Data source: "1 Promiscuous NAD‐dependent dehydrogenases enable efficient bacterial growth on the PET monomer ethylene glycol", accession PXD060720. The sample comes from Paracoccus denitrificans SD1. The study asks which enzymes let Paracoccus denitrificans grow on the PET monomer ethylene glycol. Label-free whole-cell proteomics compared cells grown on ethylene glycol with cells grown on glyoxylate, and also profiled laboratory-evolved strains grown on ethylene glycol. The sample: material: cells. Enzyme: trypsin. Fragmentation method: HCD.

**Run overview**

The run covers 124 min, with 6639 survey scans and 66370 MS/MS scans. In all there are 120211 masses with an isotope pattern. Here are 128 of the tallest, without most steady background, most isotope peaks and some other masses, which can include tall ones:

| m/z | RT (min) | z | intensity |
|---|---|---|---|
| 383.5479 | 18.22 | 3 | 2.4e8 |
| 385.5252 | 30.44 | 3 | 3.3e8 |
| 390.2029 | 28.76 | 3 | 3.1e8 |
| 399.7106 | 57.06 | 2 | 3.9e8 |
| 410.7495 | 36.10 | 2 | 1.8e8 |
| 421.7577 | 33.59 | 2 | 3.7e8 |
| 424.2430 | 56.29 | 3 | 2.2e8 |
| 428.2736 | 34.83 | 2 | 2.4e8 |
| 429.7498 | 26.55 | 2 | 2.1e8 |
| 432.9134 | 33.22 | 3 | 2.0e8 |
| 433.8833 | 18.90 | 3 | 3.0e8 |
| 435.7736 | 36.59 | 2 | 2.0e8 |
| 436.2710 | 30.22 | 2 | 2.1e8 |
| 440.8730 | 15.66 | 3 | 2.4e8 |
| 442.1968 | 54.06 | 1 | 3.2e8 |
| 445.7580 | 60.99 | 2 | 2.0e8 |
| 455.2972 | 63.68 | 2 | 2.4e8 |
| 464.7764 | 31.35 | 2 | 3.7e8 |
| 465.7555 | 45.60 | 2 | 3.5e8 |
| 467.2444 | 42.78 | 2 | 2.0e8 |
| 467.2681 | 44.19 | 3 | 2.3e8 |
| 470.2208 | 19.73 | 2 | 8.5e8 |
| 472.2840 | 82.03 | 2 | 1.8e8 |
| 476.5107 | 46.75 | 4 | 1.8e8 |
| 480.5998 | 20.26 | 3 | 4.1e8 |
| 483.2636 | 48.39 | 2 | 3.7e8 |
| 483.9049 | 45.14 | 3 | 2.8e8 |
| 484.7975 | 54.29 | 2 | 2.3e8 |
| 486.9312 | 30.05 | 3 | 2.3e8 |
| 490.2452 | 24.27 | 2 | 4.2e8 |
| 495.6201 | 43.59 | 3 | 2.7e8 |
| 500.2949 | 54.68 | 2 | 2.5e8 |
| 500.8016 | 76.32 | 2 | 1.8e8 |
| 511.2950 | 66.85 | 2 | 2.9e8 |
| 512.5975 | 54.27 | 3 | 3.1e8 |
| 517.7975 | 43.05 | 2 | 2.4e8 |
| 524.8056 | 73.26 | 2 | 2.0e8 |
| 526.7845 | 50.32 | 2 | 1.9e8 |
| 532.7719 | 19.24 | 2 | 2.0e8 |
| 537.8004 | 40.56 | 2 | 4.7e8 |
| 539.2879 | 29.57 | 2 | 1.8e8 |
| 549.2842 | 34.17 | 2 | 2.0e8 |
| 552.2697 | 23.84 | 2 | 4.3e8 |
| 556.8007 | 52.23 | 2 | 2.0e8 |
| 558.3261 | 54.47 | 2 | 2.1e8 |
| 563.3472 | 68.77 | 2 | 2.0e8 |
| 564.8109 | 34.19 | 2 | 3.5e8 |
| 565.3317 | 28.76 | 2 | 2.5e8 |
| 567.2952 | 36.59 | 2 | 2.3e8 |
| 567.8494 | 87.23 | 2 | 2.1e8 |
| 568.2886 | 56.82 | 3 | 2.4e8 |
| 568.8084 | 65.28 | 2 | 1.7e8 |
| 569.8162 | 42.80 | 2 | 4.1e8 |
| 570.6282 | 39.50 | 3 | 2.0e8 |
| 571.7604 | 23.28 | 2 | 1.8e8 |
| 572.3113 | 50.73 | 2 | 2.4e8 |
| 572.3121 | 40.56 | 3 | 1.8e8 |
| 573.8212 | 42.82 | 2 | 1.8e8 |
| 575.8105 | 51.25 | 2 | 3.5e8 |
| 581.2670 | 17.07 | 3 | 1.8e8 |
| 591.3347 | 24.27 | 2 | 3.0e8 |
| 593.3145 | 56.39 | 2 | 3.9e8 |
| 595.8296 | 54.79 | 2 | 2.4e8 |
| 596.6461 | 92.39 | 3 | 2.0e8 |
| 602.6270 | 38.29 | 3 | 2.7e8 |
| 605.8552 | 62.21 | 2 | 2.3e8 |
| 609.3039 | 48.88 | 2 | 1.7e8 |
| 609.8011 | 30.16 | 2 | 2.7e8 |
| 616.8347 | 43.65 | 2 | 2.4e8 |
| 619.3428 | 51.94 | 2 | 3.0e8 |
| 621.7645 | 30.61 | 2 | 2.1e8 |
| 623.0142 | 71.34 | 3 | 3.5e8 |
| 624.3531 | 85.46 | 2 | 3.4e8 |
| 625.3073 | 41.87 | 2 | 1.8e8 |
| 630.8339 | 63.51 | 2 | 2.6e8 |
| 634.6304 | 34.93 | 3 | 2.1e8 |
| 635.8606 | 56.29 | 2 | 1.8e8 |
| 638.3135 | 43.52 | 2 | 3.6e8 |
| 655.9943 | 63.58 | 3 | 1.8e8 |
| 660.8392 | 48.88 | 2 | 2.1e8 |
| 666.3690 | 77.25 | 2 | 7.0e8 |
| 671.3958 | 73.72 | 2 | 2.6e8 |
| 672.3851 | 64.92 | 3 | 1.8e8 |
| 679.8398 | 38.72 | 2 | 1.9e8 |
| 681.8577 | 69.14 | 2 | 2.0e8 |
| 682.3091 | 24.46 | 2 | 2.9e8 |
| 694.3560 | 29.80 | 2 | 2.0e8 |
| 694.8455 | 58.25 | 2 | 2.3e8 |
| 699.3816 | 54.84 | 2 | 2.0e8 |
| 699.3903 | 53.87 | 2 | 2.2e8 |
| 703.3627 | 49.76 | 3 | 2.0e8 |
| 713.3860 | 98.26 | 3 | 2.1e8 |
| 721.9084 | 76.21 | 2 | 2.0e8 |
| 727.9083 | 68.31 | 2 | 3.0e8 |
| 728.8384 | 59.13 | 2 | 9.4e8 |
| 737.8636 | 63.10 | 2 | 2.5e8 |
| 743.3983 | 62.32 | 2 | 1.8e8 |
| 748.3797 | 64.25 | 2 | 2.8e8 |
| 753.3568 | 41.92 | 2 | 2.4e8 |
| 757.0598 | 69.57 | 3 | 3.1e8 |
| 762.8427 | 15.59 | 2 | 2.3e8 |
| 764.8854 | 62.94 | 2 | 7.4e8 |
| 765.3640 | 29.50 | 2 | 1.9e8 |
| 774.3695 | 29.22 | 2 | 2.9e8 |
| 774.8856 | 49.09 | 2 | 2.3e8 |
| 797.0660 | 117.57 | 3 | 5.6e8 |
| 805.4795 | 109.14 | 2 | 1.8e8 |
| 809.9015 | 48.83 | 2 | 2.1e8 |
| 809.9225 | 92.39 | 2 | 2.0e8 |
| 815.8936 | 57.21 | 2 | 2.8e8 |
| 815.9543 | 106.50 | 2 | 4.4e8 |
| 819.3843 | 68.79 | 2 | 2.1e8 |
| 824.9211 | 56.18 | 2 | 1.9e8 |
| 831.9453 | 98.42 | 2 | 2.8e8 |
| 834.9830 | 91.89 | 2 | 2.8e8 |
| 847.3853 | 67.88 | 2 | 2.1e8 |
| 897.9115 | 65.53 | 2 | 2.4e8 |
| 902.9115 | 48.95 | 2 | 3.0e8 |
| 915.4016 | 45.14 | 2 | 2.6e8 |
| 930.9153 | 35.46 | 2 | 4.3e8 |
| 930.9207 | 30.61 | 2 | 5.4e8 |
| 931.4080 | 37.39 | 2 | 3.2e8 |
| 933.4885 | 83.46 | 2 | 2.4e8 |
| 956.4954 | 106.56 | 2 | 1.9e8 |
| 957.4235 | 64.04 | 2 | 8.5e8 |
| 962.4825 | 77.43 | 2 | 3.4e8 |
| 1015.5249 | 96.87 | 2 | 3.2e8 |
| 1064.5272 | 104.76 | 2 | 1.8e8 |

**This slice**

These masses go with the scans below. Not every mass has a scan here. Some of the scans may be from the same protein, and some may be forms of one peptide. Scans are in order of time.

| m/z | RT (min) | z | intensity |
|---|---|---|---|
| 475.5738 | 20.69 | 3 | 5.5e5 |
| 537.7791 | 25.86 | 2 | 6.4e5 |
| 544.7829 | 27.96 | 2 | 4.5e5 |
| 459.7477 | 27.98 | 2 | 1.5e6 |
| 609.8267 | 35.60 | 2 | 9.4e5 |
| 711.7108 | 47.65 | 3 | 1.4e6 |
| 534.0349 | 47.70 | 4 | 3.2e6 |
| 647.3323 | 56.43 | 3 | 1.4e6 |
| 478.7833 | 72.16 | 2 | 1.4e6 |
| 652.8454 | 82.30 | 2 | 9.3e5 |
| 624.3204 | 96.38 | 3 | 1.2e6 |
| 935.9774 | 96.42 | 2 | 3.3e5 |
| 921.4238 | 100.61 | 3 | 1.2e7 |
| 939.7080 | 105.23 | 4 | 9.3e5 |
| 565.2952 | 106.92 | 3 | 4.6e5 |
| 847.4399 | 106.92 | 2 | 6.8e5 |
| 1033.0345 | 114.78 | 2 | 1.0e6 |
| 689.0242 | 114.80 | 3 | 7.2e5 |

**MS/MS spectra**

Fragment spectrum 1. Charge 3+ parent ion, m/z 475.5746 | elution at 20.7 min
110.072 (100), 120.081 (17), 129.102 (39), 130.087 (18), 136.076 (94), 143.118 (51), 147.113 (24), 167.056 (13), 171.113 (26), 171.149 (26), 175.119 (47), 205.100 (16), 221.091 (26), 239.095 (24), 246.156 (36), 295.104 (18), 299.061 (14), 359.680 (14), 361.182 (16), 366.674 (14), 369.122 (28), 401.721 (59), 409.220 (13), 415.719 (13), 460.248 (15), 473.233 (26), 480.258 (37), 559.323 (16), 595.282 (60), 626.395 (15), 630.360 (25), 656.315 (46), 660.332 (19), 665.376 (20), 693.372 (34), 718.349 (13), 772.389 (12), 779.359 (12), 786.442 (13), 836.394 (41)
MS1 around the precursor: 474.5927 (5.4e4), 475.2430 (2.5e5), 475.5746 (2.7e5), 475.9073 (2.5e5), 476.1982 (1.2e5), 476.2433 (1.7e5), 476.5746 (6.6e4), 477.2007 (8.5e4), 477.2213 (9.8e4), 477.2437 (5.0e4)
Call: LYRPYHDAYAR
P(correct): 99%
From: N-formylglutamate amidohydrolase (Pden_2277, A1B4C5)
Fragment assignments:
- imm(H), 110.07
- imm(Y), 136.08
- y1, 175.12
- y2, 246.16
- y6(2+), 366.67
- y3, 409.22
- b6(2+), 415.72
- b7(2+), 473.23
- y4, 480.26
- y5, 595.28
- y10(2+), 656.32
- a5, 665.38
- b5, 693.37
Probable co-eluting peptide: YGVAVGQAGK, charge 2, m/z 475.26; its peaks: y1 147.11, b2 221.09, y5 460.25, y6 559.32, y7 630.36, y9 786.44

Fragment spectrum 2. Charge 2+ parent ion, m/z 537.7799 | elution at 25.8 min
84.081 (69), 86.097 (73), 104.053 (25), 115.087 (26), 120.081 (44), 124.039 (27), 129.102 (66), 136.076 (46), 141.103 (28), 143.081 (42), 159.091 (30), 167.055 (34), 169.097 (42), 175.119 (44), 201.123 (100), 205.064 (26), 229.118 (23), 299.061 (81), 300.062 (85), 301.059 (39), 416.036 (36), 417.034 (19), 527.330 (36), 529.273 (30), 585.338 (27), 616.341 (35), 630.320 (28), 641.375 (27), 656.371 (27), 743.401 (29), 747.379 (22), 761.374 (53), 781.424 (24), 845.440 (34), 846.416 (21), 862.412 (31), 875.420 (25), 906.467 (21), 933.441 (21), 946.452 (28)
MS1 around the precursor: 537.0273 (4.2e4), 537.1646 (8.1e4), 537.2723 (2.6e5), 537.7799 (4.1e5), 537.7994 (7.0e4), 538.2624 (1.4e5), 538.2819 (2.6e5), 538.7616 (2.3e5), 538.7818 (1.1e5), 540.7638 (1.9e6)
Call: KANPMPNFR
P(correct): 99%
From: Methyltransferase (Pden_2101, A1B3U9)
Fragment assignments:
- imm(K-17), 84.08
- imm(M), 104.05
- imm(F), 120.08
- y1, 175.12
- precursor-17(2+), 529.27
- y6, 761.37
- y7, 875.42
- y8, 946.45

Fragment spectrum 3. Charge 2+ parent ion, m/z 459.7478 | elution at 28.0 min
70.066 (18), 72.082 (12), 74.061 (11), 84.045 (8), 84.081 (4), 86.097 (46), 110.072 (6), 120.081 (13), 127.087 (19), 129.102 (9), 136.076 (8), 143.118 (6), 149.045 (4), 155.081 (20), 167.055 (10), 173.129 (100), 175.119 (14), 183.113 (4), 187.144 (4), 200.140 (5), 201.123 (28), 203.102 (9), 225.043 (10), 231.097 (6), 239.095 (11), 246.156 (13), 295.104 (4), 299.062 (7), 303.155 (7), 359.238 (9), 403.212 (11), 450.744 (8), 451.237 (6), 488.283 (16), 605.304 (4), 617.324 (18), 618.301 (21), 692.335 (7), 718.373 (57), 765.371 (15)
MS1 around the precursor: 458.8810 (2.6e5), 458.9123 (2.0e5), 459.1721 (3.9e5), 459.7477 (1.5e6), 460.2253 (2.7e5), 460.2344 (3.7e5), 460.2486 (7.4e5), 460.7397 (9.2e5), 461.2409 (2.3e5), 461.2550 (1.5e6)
Call: SLTEEIAR
P(correct): 99%
From: Cobaltochelatase CobN subunit (Pden_2532, A1B525)
Fragment assignments:
- imm(T), 74.06
- imm(E-18), 84.05
- imm(L/I), 86.10
- a2, 173.13
- y1, 175.12
- b2-18, 183.11
- b2, 201.12
- int TE-28, 203.10
- int TE, 231.10
- y2, 246.16
- y3, 359.24
- precursor-18(2+), 450.74
- precursor-17(2+), 451.24
- y4, 488.28
- y5, 617.32
- y6, 718.37

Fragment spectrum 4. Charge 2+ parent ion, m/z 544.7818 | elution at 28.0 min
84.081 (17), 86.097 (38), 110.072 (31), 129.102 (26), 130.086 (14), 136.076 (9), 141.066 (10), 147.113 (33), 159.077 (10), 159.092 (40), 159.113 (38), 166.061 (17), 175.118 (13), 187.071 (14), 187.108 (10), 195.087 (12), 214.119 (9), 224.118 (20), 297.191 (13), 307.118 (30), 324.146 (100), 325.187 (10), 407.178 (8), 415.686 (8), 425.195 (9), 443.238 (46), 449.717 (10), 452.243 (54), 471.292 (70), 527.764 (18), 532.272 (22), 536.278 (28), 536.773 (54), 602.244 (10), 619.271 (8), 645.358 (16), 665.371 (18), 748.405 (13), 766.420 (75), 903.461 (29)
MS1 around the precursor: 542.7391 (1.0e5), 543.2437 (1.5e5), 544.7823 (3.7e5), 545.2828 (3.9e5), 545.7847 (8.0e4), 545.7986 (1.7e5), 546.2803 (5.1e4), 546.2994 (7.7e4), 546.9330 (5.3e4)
Call: ADGSLIGNDVK
P(correct): 90%
From: Methyltransferase (Pden_2101, A1B3U9)
Fragment assignments:
- imm(K-17), 84.08
- imm(L/I), 86.10
- y1-18, 129.10
- y1-17, 130.09
- y1, 147.11
- a2, 159.08
- b2, 187.07
- y9-17(2+), 443.24
- y5, 532.27
- precursor-17(2+), 536.28
- y6, 645.36

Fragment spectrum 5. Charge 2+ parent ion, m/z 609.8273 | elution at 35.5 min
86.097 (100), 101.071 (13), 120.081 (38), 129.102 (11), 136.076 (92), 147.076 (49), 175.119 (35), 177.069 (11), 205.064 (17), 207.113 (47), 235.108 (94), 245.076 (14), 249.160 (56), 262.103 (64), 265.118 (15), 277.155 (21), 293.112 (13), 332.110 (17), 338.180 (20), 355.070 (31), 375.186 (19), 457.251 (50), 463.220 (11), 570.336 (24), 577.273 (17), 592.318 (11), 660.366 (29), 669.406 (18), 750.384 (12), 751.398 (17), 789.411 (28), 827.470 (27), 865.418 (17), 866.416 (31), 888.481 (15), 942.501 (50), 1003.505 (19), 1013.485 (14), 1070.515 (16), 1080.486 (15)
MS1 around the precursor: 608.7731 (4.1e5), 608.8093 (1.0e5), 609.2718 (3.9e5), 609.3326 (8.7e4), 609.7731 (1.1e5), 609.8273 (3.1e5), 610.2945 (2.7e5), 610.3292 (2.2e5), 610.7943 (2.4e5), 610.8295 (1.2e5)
Call: IYDGTVIPANR
P(correct): 95%
From: N-formylglutamate amidohydrolase (Pden_2277, A1B4C5)
Fragment assignments:
- imm(L/I), 86.10
- imm(Y), 136.08
- y1, 175.12
- a2, 249.16
- b2, 277.16
- y4, 457.25
- y5, 570.34
- y6, 669.41
- y8, 827.47
- y9, 942.50

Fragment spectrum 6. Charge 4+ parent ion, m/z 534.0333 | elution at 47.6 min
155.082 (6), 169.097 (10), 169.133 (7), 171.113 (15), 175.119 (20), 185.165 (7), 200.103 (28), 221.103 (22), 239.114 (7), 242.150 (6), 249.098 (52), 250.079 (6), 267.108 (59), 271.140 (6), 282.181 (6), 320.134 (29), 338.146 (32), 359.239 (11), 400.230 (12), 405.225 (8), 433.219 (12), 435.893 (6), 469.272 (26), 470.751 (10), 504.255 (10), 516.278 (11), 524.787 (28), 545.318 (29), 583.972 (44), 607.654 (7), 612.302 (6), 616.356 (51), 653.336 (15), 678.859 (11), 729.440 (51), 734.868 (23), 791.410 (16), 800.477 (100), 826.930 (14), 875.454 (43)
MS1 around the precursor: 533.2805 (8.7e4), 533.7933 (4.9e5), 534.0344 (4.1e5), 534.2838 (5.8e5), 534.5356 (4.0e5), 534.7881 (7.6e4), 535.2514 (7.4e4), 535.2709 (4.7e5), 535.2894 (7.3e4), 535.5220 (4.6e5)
Call: IGAAAPALYHLDATRPDQPR
P(correct): 99%
From: Cobaltochelatase CobN subunit (Pden_2532, A1B525)
Fragment assignments:
- b2, 171.11
- y1, 175.12
- int GAA, 200.10
- b3, 242.15
- int GAAA, 271.14
- int PAL, 282.18
- y3, 400.23
- y11(3+), 435.89
- y8(2+), 470.75
- y15(3+), 583.97
- y16(3+), 607.65
- y11(2+), 653.34
- y12(2+), 734.87
- y13(2+), 791.41
- y14(2+), 826.93
- y15(2+), 875.45

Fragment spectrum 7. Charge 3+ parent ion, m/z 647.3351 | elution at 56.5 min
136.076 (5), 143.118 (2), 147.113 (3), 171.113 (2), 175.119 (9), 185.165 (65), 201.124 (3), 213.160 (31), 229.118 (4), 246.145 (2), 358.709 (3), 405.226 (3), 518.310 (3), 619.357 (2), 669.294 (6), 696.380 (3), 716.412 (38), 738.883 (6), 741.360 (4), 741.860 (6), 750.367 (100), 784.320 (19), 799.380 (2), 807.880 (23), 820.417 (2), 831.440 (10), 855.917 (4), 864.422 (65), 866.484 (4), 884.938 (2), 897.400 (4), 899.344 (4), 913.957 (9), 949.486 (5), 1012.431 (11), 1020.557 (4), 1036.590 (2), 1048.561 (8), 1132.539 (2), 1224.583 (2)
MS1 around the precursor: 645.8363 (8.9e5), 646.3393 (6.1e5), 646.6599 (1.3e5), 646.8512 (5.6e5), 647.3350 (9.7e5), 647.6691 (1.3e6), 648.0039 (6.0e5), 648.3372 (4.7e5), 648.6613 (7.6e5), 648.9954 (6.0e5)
Call: LVIDPNRGEDDPTLVMR
P(correct): 99%
From: N-formylglutamate amidohydrolase (Pden_2277, A1B4C5)
Fragment assignments:
- y1, 175.12
- a2, 185.17
- int ID-28, 201.12
- b2, 213.16
- int ID, 229.12
- y6(2+), 358.71
- y3, 405.23
- y4, 518.31
- y5, 619.36
- int PNRGED, 669.29
- y6, 716.41
- y13-18(2+), 741.36
- y13-17(2+), 741.86
- y13(2+), 750.37
- y14(2+), 807.88
- y7, 831.44
- y15-17(2+), 855.92
- y15(2+), 864.42
- y16(2+), 913.96
- y10, 1132.54
- b11, 1224.58

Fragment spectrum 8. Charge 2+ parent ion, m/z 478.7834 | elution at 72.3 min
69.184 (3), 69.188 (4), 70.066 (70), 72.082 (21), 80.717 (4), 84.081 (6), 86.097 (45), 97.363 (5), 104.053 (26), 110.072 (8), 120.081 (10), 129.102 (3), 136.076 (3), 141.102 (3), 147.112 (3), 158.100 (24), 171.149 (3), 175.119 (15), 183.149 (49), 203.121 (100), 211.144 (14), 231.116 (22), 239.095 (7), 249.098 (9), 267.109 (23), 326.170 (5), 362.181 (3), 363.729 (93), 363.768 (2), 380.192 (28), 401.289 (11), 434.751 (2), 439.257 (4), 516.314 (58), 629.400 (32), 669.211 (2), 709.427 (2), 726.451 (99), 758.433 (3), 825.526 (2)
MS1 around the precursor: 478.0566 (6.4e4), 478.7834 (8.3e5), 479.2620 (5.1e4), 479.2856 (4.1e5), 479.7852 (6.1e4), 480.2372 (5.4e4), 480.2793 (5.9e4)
Call: MVPIDILR
P(correct): 99%
From: Methyltransferase (Pden_2101, A1B3U9)
Fragment assignments:
- imm(P), 70.07
- imm(V), 72.08
- imm(L/I), 86.10
- imm(M), 104.05
- y1, 175.12
- int PI-28, 183.15
- a2, 203.12
- int PI, 211.14
- b2, 231.12
- int PID, 326.17
- y6(2+), 363.73
- y3, 401.29
- int PIDI, 439.26
- y4, 516.31
- y5, 629.40
- y6-17, 709.43
- y6, 726.45
- y7, 825.53

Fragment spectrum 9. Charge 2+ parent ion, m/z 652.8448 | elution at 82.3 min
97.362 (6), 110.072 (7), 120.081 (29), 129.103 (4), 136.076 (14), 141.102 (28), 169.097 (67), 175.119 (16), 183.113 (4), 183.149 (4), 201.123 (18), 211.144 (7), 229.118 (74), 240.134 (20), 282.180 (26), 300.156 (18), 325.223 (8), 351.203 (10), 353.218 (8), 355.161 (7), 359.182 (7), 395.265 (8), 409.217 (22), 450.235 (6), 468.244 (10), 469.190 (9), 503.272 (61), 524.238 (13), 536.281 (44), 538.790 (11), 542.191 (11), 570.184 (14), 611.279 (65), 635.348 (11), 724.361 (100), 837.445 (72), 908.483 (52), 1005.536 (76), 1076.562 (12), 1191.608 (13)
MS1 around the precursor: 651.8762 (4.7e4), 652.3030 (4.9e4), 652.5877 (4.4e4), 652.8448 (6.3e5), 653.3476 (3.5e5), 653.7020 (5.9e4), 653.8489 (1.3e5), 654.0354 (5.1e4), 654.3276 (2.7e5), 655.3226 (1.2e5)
Call: LDAPAILSDFSR
P(correct): 99%
From: N-formylglutamate amidohydrolase (Pden_2277, A1B4C5)
Fragment assignments:
- imm(F), 120.08
- int AP-28, 141.10
- int AP, 169.10
- y1, 175.12
- a2, 201.12
- b2, 229.12
- int APA, 240.13
- int PAI, 282.18
- b3, 300.16
- int APAI, 353.22
- int DAPA, 355.16
- int PAIL, 395.27
- y3, 409.22
- b5-18, 450.24
- b5, 468.24
- y9(2+), 503.27
- y10(2+), 538.79
- y5, 611.28
- y6, 724.36
- y7, 837.45
- y8, 908.48
- y9, 1005.54
- y11, 1191.61

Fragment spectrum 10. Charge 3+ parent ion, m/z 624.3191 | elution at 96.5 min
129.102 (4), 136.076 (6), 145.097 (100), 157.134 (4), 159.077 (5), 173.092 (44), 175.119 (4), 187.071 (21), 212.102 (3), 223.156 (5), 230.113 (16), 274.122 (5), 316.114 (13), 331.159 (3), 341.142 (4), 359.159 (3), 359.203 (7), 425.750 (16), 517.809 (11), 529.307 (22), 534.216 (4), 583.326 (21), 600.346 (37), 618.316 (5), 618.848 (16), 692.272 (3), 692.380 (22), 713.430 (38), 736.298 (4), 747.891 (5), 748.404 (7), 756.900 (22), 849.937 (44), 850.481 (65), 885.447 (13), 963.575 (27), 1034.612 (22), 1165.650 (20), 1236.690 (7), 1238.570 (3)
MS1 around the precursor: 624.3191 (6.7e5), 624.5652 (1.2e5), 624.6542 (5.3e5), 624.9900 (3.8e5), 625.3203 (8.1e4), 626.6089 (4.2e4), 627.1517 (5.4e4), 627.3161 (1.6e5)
Call: TAGEEFAMALHLAGLSPR
P(correct): 99%
From: Cobaltochelatase CobN subunit (Pden_2532, A1B525)
Fragment assignments:
- a2, 145.10
- int GE-28, 159.08
- b2, 173.09
- y1, 175.12
- int GE, 187.07
- b3-18, 212.10
- b3, 230.11
- int AMA, 274.12
- int GEE, 316.11
- a4, 331.16
- b4-18, 341.14
- b4, 359.16
- y3, 359.20
- y8(2+), 425.75
- y10(2+), 517.81
- y5, 529.31
- y11(2+), 583.33
- y6, 600.35
- precursor-18(3+), 618.32
- y12(2+), 618.85
- y13(2+), 692.38
- y7, 713.43
- y14-18(2+), 747.89
- y14(2+), 756.90
- y16(2+), 849.94
- y8, 850.48
- y17(2+), 885.45
- y9, 963.58
- y10, 1034.61
- y11, 1165.65
- y12, 1236.69

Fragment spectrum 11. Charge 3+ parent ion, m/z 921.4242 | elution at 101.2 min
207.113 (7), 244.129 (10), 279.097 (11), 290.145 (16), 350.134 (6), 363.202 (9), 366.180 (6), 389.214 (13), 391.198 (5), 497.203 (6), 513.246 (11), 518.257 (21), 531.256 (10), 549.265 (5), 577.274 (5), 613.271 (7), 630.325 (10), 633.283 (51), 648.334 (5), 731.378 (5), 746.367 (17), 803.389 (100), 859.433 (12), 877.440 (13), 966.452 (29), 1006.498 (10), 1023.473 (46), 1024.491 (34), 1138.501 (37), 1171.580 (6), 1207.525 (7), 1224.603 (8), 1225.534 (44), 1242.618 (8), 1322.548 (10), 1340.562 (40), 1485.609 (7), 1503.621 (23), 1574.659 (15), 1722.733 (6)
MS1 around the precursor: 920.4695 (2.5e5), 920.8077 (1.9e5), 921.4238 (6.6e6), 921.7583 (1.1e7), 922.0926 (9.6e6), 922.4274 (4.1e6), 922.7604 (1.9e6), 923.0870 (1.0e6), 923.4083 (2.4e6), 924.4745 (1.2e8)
Call: unassigned

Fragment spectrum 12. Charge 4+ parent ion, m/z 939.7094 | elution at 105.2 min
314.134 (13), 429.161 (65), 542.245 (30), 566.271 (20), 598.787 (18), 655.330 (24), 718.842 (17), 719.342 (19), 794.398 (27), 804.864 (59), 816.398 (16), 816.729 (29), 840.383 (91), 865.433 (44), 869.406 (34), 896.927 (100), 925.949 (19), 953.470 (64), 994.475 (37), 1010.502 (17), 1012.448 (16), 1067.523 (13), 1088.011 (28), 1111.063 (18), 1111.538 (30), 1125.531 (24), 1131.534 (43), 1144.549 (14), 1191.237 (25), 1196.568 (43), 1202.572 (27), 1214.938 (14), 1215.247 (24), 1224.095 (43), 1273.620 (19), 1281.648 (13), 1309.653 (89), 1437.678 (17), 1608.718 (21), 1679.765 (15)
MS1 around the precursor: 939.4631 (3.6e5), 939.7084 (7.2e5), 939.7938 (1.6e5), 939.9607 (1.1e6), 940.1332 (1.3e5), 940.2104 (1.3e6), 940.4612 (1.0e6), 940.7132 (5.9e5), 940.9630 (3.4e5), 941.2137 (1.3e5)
Call: LAGADAFVHAQDLPESDLLLAGDYAAHEAGFAAAMAR
P(correct): 98%
From: Cobaltochelatase CobN subunit (Pden_2532, A1B525)
Fragment assignments:
- int PES, 314.13
- int PESD, 429.16
- int PESDL, 542.25
- y11(2+), 566.27
- b12(2+), 598.79
- b13(2+), 655.33
- y14(2+), 718.84
- y14(2+) isotope, 719.34
- y8, 794.40
- y16(2+), 804.86
- y24(3+), 816.40
- y24(3+) isotope, 816.73
- y17(2+), 840.38
- y9, 865.43
- b17(2+), 869.41
- y18(2+), 896.93
- b18(2+), 925.95
- y10, 994.48
- y21(2+), 1067.52
- y11, 1131.53
- y35(3+), 1191.24
- b12, 1196.57
- y12, 1202.57
- y24(2+), 1224.10
- y13, 1273.62
- b13, 1309.65
- y28(2+), 1437.68
- y16, 1608.72
- y17, 1679.77

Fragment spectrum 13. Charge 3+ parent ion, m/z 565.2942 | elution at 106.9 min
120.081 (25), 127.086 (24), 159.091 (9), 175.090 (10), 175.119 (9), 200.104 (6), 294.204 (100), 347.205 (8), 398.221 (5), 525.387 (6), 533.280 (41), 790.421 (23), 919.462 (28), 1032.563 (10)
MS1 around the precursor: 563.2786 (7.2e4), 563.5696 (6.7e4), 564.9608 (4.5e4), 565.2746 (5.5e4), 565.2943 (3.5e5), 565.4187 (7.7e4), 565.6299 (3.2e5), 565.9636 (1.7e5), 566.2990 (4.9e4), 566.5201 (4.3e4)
Call: AMFAQLLESGLWATR
P(correct): 90%
From: Cobaltochelatase CobN subunit (Pden_2532, A1B525)
Fragment assignments:
- imm(F), 120.08
- imm(W), 159.09
- a2, 175.09
- y1, 175.12
- int AQ, 200.10
- y3, 347.21
- y4, 533.28
- y7, 790.42
- y8, 919.46
- y9, 1032.56

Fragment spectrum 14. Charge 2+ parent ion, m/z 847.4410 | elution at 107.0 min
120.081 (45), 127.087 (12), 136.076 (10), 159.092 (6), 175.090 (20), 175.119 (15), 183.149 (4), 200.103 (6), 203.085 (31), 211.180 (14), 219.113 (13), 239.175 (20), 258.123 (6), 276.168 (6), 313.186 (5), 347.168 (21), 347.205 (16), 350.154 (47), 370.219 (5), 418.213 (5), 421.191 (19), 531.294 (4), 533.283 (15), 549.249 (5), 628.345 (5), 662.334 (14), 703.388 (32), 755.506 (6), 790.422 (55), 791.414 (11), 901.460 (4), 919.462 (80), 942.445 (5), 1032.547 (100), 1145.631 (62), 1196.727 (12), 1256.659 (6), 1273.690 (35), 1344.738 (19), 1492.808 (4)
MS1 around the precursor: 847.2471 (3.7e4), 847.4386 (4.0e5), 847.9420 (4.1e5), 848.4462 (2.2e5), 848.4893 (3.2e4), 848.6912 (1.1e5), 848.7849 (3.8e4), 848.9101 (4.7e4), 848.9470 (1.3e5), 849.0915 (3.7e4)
Same neutral mass as scan 13, at another charge and at about the same time. Shared peaks include scan 13's y1, y3, y4, y7, y8 and y9.
Call: AMFAQLLESGLWATR
P(correct): 99%
From: Cobaltochelatase CobN subunit (Pden_2532, A1B525)
Fragment assignments:
- imm(F), 120.08
- imm(W), 159.09
- a2, 175.09
- y1, 175.12
- int AQ, 200.10
- b2, 203.09
- int FA, 219.11
- int WA, 258.12
- y2, 276.17
- int AQL, 313.19
- y3, 347.21
- b3, 350.15
- b4, 421.19
- y4, 533.28
- b5, 549.25
- b6, 662.33
- y6, 703.39
- y7, 790.42
- y8-18, 901.46
- y8, 919.46
- y9, 1032.55
- y10, 1145.63
- y11-17, 1256.66
- y11, 1273.69
- y12, 1344.74

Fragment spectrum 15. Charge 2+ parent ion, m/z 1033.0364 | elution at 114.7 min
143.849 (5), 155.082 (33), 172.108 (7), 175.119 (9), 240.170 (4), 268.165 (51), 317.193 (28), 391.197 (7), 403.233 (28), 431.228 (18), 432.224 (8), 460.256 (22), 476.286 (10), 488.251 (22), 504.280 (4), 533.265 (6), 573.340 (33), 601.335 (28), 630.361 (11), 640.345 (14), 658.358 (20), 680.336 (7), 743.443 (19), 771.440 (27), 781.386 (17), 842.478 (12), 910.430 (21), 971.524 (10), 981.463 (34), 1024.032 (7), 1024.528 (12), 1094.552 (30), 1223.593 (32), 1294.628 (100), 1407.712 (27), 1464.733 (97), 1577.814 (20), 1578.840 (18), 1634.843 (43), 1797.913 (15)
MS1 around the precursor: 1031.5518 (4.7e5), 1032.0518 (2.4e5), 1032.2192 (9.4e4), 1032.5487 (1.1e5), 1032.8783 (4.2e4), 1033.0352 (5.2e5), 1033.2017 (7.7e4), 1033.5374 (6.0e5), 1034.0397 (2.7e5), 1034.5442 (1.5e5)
Call: PGLYGLGIAELAETFTDAAR
P(correct): 99%
From: Cobaltochelatase CobN subunit (Pden_2532, A1B525)
Fragment assignments:
- b2, 155.08
- y1, 175.12
- a3, 240.17
- b3, 268.17
- y3, 317.19
- int GLYG, 391.20
- a4, 403.23
- b4, 431.23
- y4, 432.22
- a5, 460.26
- b5, 488.25
- y5, 533.27
- a6, 573.34
- b6, 601.34
- a7, 630.36
- b7-18, 640.35
- b7, 658.36
- y6, 680.34
- a8, 743.44
- b8, 771.44
- y7, 781.39
- b9, 842.48
- y8, 910.43
- b10, 971.52
- y9, 981.46
- precursor-18(2+), 1024.03
- precursor-17(2+), 1024.53
- y10, 1094.55
- y11, 1223.59
- y12, 1294.63
- y13, 1407.71
- y14, 1464.73
- y15, 1577.81
- y16, 1634.84
- y17, 1797.91

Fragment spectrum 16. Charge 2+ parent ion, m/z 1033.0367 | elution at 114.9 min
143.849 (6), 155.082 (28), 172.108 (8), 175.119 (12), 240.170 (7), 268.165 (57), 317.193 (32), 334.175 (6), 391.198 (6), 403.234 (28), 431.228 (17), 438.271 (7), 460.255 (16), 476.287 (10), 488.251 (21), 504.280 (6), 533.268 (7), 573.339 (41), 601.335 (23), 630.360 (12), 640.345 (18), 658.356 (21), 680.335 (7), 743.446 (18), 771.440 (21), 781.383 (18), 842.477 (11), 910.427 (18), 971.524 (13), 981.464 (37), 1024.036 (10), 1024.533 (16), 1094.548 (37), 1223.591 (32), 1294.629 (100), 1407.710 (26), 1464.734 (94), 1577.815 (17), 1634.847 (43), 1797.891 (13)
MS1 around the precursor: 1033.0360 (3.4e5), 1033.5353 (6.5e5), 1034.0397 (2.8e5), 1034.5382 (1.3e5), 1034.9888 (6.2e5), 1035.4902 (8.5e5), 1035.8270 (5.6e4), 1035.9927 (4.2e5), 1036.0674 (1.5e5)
Same precursor as scan 15 and at about the same time. Recurring here: that scan's y10, y11, y12, y13, y14, y15, y16 and y17.
Call: PGLYGLGIAELAETFTDAAR
P(correct): 99%
From: Cobaltochelatase CobN subunit (Pden_2532, A1B525)
Fragment assignments:
- b2, 155.08
- y1, 175.12
- a3, 240.17
- b3, 268.17
- y3, 317.19
- int GLY, 334.18
- int GLYG, 391.20
- a4, 403.23
- b4, 431.23
- a5, 460.26
- b5, 488.25
- y5, 533.27
- a6, 573.34
- b6, 601.34
- a7, 630.36
- b7-18, 640.35
- b7, 658.36
- y6, 680.34
- a8, 743.45
- b8, 771.44
- y7, 781.38
- b9, 842.48
- y8, 910.43
- b10, 971.52
- y9, 981.46
- precursor-18(2+), 1024.04
- precursor-18(2+) isotope, 1024.53
- y10, 1094.55
- y11, 1223.59
- y12, 1294.63
- y13, 1407.71
- y14, 1464.73
- y15, 1577.82
- y16, 1634.85
- y17, 1797.89

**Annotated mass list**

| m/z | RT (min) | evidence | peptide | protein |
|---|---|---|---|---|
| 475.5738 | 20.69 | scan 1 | LYRPYHDAYAR | N-formylglutamate amidohydrolase (A1B4C5) |
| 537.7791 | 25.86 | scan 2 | KANPMPNFR | Methyltransferase (A1B3U9) |
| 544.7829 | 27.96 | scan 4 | ADGSLIGNDVK | Methyltransferase (A1B3U9) |
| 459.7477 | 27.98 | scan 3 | SLTEEIAR | Cobaltochelatase CobN subunit (A1B525) |
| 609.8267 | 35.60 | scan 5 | IYDGTVIPANR | N-formylglutamate amidohydrolase (A1B4C5) |
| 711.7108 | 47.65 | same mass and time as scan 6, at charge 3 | IGAAAPALYHLDATRPDQPR | Cobaltochelatase CobN subunit (A1B525) |
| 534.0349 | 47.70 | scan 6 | IGAAAPALYHLDATRPDQPR | Cobaltochelatase CobN subunit (A1B525) |
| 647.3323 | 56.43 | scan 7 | LVIDPNRGEDDPTLVMR | N-formylglutamate amidohydrolase (A1B4C5) |
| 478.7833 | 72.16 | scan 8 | MVPIDILR | Methyltransferase (A1B3U9) |
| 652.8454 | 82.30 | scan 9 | LDAPAILSDFSR | N-formylglutamate amidohydrolase (A1B4C5) |
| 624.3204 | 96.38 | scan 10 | TAGEEFAMALHLAGLSPR | Cobaltochelatase CobN subunit (A1B525) |
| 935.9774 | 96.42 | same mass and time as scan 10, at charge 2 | TAGEEFAMALHLAGLSPR | Cobaltochelatase CobN subunit (A1B525) |
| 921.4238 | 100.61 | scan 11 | unknown | - |
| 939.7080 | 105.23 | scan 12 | LAGADAFVHAQDLPESDLLLAGDYAAHEAGFAAAMAR | Cobaltochelatase CobN subunit (A1B525) |
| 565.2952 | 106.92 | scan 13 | AMFAQLLESGLWATR | Cobaltochelatase CobN subunit (A1B525) |
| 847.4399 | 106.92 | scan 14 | AMFAQLLESGLWATR | Cobaltochelatase CobN subunit (A1B525) |
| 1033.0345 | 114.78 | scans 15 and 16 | PGLYGLGIAELAETFTDAAR | Cobaltochelatase CobN subunit (A1B525) |
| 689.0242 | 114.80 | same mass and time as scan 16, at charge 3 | PGLYGLGIAELAETFTDAAR | Cobaltochelatase CobN subunit (A1B525) |

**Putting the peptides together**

- Scans 1, 5, 7 and 9: 4 peptides of N-formylglutamate amidohydrolase (Pden_2277, A1B4C5). These scans cover residues 65-104 and 118-128 of its 246 residues.
- Scans 2, 4 and 8: 3 peptides of Methyltransferase (Pden_2101, A1B3U9). These scans cover residues 130-138, 314-324 and 354-361 of its 376 residues.
- Scans 3, 6, 10, 12, 13, 14, 15 and 16: 6 peptides of Cobaltochelatase CobN subunit (Pden_2532, A1B525). These scans cover residues 744-761, 837-856, 888-944, 947-954 and 1032-1046 of its 1056 residues.